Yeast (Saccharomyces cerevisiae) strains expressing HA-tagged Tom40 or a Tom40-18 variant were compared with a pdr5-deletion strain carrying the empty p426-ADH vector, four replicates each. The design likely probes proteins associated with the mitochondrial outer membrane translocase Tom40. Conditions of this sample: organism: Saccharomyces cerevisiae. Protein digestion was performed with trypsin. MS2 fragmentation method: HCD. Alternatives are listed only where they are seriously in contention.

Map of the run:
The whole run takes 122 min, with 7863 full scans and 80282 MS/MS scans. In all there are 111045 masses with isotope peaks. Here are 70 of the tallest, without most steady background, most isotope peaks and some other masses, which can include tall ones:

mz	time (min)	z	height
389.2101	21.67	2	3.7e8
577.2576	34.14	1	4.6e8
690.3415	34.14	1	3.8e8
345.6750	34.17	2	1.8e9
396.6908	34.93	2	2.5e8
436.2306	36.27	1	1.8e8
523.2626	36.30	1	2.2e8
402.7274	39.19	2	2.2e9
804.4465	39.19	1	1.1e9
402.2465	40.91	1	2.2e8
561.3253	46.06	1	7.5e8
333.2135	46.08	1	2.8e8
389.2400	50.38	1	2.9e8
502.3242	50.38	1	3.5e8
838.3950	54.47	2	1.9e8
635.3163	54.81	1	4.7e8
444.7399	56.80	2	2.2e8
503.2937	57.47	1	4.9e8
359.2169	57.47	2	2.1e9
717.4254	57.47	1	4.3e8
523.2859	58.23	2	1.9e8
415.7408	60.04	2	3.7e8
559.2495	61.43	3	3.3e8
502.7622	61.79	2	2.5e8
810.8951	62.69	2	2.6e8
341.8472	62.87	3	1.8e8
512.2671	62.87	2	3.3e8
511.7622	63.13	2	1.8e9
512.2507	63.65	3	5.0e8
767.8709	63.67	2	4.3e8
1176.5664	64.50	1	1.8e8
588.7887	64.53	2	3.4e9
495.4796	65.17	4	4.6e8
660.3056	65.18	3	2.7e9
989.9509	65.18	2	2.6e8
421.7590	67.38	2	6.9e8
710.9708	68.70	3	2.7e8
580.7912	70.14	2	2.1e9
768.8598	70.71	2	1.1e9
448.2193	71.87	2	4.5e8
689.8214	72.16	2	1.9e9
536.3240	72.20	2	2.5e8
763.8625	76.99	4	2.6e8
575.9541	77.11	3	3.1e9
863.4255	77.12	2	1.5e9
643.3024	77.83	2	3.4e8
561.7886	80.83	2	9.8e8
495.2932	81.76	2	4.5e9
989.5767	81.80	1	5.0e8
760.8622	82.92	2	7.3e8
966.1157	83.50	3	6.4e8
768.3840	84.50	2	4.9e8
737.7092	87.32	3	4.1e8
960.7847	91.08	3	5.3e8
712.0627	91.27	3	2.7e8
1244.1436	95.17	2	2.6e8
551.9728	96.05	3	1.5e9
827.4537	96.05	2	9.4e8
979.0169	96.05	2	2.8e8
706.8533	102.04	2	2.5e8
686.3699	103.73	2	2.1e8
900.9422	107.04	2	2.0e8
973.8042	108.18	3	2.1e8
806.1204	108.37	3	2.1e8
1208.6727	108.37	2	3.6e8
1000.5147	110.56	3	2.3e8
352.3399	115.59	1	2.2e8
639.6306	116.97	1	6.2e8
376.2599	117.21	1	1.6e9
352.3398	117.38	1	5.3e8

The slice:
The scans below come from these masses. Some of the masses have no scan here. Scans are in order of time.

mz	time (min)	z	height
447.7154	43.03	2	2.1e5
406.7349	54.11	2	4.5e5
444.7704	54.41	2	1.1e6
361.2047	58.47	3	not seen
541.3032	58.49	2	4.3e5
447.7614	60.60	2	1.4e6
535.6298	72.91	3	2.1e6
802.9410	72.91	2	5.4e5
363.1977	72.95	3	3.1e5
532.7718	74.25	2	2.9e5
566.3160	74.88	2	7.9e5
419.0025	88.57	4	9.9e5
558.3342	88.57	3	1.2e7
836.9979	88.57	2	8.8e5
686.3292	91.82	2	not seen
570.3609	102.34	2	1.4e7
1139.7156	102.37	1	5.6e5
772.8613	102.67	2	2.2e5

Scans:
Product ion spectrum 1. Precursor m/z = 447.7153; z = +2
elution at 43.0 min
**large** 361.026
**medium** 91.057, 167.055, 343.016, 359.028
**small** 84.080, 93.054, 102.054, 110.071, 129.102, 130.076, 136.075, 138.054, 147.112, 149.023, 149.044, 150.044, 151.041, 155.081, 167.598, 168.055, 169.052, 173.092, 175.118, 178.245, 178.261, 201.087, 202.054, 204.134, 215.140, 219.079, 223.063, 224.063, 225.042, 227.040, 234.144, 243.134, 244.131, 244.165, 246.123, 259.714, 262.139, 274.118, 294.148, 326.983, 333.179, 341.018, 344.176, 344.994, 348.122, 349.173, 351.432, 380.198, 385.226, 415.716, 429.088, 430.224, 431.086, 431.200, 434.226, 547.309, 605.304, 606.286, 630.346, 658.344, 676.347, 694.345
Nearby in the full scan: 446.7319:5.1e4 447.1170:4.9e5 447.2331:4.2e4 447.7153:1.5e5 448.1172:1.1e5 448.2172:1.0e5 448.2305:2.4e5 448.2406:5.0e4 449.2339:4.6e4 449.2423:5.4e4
Best match: AM(ox)ELTEGK (strong, 90%)
What each peak is: y6 at 676.347, y1 at 147.112, y1-H2O at 129.102, precursor-CH4SO++ at 415.716, y4 at 434.226, b2-CH4SO at 155.081, immonium K-NH3 at 84.080, y2 at 204.134, b2 at 219.079, y5 at 547.309, y6-H2O at 658.344, y3 at 333.179, b3 at 348.122, immonium E at 102.054

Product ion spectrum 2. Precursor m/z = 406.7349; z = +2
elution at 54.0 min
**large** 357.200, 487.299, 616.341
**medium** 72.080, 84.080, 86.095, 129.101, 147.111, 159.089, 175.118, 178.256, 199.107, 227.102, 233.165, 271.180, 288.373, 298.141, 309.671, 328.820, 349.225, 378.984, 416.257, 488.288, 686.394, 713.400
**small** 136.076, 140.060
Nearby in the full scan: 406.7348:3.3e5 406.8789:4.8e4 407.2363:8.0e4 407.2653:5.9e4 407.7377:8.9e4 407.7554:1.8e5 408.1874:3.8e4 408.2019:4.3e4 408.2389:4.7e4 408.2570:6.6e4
Best match: VPEALQR (strong, 95%)
What each peak is: y6++ at 357.200, y5 at 616.341, y4 at 487.299, y6 at 713.400, immonium L/I at 86.095, int(PE-CO) at 199.107, immonium V at 72.080, y1 at 175.118, int(PE) at 227.102, y3 at 416.257, int(PEA) at 298.141

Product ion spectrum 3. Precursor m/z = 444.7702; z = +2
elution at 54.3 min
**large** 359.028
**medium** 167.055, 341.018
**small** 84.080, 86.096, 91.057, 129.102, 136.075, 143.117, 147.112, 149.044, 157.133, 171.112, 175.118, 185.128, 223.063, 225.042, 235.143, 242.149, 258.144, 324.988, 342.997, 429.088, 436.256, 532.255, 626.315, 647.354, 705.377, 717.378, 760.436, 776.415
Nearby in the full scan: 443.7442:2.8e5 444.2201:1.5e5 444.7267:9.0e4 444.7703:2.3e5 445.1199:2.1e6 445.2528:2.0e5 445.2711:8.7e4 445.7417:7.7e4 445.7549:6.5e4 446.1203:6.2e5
Best match: KLMQLQK (strong, 90%)
What each peak is: y1-H2O at 129.102, immonium L/I at 86.096, immonium K-NH3 at 84.080, y5 at 647.354, y6 at 760.436, y1 at 147.112, precursor-NH3++ at 436.256, y2-NH3 at 258.144

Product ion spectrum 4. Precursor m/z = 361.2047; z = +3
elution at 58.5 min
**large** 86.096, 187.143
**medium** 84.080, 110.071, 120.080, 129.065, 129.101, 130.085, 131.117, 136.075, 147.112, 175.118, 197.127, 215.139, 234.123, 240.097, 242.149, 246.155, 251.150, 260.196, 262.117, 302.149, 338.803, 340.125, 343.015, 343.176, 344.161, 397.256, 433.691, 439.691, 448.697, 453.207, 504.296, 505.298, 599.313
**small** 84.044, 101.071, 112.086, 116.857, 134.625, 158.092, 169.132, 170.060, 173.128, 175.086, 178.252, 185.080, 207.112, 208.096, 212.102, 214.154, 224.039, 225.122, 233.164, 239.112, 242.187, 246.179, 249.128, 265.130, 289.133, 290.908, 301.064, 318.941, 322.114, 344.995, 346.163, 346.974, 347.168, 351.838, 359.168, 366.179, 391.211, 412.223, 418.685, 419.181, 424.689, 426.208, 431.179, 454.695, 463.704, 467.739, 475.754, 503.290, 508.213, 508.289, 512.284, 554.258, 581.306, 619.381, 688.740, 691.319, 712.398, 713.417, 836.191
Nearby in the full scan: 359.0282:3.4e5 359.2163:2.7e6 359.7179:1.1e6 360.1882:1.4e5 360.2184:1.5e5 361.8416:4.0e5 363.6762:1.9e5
Best match: LQQISDHLK (very strong, 99%)
What each peak is: immonium L/I at 86.096, y1 at 147.112, y1-H2O at 129.101, y5 at 599.313, immonium H at 110.071, y1-NH3 at 130.085, int(SDH) at 340.125, immonium K-NH3 at 84.080, y3 at 397.256, y2 at 260.196, int(ISDH) at 453.207, b2 at 242.149, y6 at 712.398, immonium Q at 101.071, int(SDH-H2O) at 322.114, y4 at 512.284, y7-NH3++ at 412.223, a2 at 214.154, b2-NH3 at 225.122, immonium Q-NH3 at 84.044, int(DHL) at 366.179, y8-H2O++ at 475.754, y2-H2O at 242.187, y5-H2O at 581.306

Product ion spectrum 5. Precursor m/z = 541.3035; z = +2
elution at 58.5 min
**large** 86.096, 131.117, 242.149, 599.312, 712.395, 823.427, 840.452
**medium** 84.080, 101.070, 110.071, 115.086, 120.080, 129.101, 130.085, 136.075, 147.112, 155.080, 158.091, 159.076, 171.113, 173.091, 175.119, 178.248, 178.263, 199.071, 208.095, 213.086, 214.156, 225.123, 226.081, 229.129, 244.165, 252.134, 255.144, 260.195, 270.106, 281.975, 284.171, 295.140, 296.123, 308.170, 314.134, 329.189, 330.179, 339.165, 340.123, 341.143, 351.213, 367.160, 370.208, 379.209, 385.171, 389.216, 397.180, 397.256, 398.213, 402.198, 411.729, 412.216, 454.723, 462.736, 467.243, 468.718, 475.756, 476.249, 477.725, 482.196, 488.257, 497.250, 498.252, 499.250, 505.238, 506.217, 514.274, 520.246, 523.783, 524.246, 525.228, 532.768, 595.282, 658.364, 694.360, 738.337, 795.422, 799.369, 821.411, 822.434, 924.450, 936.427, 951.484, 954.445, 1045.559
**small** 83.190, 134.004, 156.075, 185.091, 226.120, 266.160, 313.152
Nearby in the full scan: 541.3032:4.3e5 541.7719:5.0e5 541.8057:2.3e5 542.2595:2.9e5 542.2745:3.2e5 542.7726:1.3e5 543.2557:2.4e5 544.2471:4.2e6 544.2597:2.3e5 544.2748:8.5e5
Same neutral mass as scan 4, in a different charge state and at about the same time. The peaks in common include that scan's b2, y1, y2, y3, y5 and y6.
Best match: LQQISDHLK (very strong, 99%)
What each peak is: y7 at 840.452, y7-NH3 at 823.427, b2 at 242.149, immonium L/I at 86.096, y6 at 712.395, y5 at 599.312, y1 at 147.112, y8-NH3++ at 476.249, y1-H2O at 129.101, b2-NH3 at 225.123, y7-H2O at 822.434, immonium H at 110.071, y8-H2O++ at 475.756, b3 at 370.208, y3 at 397.256, y8-NH3 at 951.484, immonium K-NH3 at 84.080, y7-H2O++ at 411.729, a2 at 214.156, int(SDH) at 340.123, y2 at 260.195, y7-NH3++ at 412.216, immonium Q at 101.070, y1-NH3 at 130.085

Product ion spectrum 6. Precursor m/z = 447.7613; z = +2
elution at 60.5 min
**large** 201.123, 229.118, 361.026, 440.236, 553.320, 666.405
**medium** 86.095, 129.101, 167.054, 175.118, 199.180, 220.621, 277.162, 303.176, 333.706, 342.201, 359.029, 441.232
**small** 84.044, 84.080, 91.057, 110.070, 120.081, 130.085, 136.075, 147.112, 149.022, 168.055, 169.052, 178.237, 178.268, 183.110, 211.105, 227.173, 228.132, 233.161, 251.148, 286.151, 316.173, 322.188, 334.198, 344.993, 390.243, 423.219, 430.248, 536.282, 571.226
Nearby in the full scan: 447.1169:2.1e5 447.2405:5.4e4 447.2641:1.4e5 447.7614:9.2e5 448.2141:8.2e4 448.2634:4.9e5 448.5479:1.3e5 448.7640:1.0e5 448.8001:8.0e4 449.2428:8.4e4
Best match: DLILHQR (very strong, 99%)
What each peak is: y4 at 553.320, a2 at 201.123, y3 at 440.236, y5 at 666.405, b2 at 229.118, immonium L/I at 86.095, y5++ at 333.706, y4++ at 277.162, y1 at 175.118, y2 at 303.176, b3 at 342.201, int(LI-CO) at 199.180, int(LH) at 251.148, immonium H at 110.070, y2-NH3 at 286.151, y6++ at 390.243, int(LI) at 227.173, b2-H2O at 211.105, immonium Q-NH3 at 84.044

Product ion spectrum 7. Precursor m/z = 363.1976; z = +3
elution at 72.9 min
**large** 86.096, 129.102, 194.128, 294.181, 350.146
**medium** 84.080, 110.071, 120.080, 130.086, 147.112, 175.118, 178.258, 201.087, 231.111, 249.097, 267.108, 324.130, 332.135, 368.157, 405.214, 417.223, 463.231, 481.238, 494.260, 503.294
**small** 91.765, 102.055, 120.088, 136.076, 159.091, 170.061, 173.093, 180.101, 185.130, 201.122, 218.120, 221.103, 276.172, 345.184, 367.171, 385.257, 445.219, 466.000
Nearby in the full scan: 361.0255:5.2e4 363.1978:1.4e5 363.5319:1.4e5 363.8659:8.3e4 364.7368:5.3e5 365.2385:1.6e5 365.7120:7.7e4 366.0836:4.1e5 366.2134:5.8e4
Best match: EHTIIAEFK (very strong, 99%)
What each peak is: immonium L/I at 86.096, b3-H2O at 350.146, y2 at 294.181, y1-H2O at 129.102, y1 at 147.112, y4 at 494.260, b3 at 368.157, b2 at 267.108, immonium F at 120.080, b2-H2O at 249.097, y1-NH3 at 130.086, y3-H2O at 405.214, b4-H2O at 463.231, immonium K-NH3 at 84.080, int(AE) at 201.087, immonium H at 110.071, b4 at 481.238, y2-H2O at 276.172, int(IA) at 185.130, a1 at 102.055, int(AE-CO) at 173.093

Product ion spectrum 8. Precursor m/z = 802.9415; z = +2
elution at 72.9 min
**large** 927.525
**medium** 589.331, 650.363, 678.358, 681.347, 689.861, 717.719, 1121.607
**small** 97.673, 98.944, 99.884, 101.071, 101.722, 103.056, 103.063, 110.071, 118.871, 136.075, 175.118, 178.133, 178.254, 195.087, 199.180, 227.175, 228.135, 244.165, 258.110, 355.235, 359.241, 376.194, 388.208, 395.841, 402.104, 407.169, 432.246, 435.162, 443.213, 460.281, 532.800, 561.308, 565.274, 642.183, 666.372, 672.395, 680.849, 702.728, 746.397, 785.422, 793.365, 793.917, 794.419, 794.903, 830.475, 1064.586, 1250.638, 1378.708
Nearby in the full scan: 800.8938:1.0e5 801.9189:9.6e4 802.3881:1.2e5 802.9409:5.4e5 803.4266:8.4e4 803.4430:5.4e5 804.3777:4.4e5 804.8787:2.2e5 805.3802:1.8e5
Best match: IIQEGHPSALAEAIR (very strong, 99%)
What each peak is: y9 at 927.525, a6 at 650.363, b6 at 678.358, y11 at 1121.607, y13-NH3++ at 681.347, y13++ at 689.861, y12 at 1250.638, y14++ at 746.397, y1 at 175.118, y13-H2O++ at 680.849, a2 at 199.180, y10 at 1064.586, precursor-NH3++ at 794.419, y8 at 830.475, y13 at 1378.708, y3 at 359.241, int(QE) at 258.110, y10++ at 532.800, immonium H at 110.071, y11++ at 561.308, b3 at 355.235, b2 at 227.175, y6 at 672.395, int(GH) at 195.087, b7++ at 388.208, immonium Q at 101.071

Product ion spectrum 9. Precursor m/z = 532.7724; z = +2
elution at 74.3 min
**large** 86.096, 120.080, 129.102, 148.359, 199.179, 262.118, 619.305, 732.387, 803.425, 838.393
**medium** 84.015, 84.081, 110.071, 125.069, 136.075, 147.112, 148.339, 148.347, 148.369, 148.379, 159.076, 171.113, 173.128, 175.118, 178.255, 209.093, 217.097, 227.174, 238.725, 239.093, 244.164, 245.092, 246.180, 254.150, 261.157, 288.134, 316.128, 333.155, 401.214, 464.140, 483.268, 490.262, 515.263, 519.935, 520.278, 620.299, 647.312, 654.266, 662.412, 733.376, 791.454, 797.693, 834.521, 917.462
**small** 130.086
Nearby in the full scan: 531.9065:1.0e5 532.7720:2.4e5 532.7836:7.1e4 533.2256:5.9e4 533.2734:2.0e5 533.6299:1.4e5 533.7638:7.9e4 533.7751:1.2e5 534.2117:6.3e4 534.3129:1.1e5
Best match: FNALEDTVR (very strong, 99%)
What each peak is: y7 at 803.425, y5 at 619.305, immonium F at 120.080, immonium L/I at 86.096, b2 at 262.118, y6 at 732.387, b3 at 333.155, y1 at 175.118, b2-NH3 at 245.092, y8 at 917.462, y4 at 490.262, b3-NH3 at 316.128

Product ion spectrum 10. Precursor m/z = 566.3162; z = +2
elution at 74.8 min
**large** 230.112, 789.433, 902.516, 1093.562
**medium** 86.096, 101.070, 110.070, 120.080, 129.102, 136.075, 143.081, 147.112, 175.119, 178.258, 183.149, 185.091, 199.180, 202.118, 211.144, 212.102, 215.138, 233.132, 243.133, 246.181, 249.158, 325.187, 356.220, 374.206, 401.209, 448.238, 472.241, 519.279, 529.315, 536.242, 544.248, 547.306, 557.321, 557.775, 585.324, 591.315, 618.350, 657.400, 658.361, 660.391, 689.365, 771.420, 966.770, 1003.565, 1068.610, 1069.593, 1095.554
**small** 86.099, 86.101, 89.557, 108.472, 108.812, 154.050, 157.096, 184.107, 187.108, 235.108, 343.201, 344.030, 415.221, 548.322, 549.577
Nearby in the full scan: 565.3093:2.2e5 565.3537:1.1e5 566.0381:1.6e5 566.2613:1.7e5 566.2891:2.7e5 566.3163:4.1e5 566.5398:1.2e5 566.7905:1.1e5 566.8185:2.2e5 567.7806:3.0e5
Best match: QTLESIIAEK (strong, 95%)
What each peak is: y8 at 902.516, y7 at 789.433, b2 at 230.112, b2-H2O at 212.102, b3-H2O at 325.187, a2 at 202.118, y1 at 147.112, b4 at 472.241, y6 at 660.391, y9 at 1003.565, immonium L/I at 86.096, y1-H2O at 129.102, y7-H2O at 771.420, a1 at 101.070

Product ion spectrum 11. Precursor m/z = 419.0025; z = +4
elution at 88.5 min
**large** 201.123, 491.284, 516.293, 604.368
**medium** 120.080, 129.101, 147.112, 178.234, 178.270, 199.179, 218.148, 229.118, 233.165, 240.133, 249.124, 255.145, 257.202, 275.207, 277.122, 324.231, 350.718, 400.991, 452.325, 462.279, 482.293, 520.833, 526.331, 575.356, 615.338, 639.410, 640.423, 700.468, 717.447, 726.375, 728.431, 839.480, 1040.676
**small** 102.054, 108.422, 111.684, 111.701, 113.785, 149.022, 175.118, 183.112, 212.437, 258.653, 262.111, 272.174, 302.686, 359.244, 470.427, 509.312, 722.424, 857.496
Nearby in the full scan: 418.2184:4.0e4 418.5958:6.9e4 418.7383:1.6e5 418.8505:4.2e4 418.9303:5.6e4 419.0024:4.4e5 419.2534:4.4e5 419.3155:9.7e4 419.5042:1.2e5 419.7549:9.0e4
Best match: VEFEKPLLLLSEKK (very strong, 99%)
What each peak is: y4 at 491.284, y5 at 604.368, a2 at 201.123, y1-H2O at 129.101, immonium F at 120.080, y2 at 275.207, y6 at 717.447, b2 at 229.118, y1 at 147.112, y6-NH3++ at 350.718, y9++ at 520.833, y9 at 1040.676, y12+++ at 482.293, int(KPLL) at 452.325, y5++ at 302.686, immonium E at 102.054

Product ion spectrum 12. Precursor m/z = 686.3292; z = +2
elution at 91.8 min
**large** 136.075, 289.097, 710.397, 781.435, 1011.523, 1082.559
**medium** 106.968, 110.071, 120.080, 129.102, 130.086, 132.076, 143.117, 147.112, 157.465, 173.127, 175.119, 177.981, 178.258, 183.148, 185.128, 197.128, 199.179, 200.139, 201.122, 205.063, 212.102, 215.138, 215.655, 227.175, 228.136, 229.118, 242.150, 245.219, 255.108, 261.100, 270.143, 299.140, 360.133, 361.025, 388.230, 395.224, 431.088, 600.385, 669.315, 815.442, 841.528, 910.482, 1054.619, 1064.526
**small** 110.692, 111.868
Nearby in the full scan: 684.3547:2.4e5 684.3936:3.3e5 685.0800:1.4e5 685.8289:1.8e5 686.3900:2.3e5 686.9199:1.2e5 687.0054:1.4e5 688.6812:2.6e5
Best match: NC[+71.0371]ATEAGFFAIR with an M+1 precursor (strong, 85%)
What each peak is: y10 at 1082.559, y9 at 1011.523, y7 at 781.435, y6 at 710.397, b2 at 289.097, y8 at 910.482, immonium F at 120.080, a2 at 261.100, y1 at 175.119, b3 at 360.133

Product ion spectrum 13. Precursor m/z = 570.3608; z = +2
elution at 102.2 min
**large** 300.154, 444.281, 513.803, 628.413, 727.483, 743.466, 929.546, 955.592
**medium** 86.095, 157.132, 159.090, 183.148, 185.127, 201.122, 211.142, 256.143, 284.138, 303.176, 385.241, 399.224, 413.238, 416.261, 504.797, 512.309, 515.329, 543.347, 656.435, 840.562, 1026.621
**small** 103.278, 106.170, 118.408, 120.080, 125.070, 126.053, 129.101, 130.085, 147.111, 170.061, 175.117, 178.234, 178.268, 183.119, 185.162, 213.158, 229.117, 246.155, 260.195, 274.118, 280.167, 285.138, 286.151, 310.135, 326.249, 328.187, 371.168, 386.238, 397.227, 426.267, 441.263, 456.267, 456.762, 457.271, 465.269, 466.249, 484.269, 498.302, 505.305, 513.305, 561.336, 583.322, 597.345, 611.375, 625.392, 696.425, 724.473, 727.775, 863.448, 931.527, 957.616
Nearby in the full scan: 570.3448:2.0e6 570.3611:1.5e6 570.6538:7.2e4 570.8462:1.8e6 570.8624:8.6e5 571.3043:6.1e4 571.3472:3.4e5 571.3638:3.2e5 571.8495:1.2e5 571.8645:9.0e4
Best match: IADIVLVLGAR (very strong, 99%)
What each peak is: y7 at 727.483, y6 at 628.413, b3 at 300.154, y9 at 955.592, y10 at 1026.621, y5 at 515.329, b2 at 185.127, y8 at 840.562, immonium L/I at 86.095, y3 at 303.176, int(ADIV) at 399.224, a4 at 385.241, y4 at 416.261, a2 at 157.132, b5 at 512.309, b4 at 413.238, int(DI-CO) at 201.122, int(DI) at 229.117, int(IV) at 213.158, y10-NH3++ at 505.305, y1 at 175.117, int(DIV) at 328.187, y5-NH3 at 498.302, b6 at 625.392, int(IV-CO) at 185.162, y3-NH3 at 286.151, y2 at 246.155

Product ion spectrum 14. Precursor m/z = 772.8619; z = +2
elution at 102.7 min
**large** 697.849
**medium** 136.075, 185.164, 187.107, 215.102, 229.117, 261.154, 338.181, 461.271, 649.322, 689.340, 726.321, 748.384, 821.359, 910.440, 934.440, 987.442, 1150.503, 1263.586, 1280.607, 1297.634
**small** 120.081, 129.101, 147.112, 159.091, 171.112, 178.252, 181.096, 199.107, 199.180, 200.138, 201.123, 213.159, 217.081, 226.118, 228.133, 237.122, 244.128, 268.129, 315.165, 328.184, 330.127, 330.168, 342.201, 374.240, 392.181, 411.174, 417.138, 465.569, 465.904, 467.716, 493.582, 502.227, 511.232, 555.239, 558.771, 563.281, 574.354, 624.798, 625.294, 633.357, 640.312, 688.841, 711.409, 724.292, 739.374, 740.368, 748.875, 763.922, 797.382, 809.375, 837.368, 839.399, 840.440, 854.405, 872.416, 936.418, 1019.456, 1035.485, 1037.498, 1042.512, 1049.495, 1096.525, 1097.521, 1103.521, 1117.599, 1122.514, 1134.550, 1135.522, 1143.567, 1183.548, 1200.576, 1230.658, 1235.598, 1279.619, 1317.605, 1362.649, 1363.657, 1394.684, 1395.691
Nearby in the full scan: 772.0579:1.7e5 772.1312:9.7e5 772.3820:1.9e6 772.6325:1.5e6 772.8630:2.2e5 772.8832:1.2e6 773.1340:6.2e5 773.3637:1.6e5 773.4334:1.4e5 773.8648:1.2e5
Best match: YTPSWALSWDYR (strong, 90%)
What each peak is: y10-NH3 at 1263.586, immonium Y at 136.075, y10 at 1280.607, y7 at 910.440, y5 at 726.321, y2 at 338.181, y6 at 839.399, immonium W at 159.091, y8 isotope at 1097.521, y9 at 1183.548, y11-H2O at 1363.657, y8 at 1096.525, a2 at 237.122

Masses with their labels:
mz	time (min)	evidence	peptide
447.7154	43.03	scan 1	AM(ox)ELTEGK
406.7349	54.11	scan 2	VPEALQR
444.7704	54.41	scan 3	KLMQLQK
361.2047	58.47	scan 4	LQQISDHLK
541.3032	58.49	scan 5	LQQISDHLK
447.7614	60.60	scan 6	DLILHQR
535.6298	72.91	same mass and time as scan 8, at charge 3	IIQEGHPSALAEAIR
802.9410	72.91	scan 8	IIQEGHPSALAEAIR
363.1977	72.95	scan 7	EHTIIAEFK
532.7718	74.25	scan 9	FNALEDTVR
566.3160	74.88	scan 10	QTLESIIAEK
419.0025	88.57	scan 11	VEFEKPLLLLSEKK
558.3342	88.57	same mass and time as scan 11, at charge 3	VEFEKPLLLLSEKK
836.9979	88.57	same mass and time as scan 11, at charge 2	VEFEKPLLLLSEKK
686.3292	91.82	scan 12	NC[+71.0371]ATEAGFFAIR with an M+1 precursor
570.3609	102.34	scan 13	IADIVLVLGAR
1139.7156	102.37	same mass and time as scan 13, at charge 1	IADIVLVLGAR
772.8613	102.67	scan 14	YTPSWALSWDYR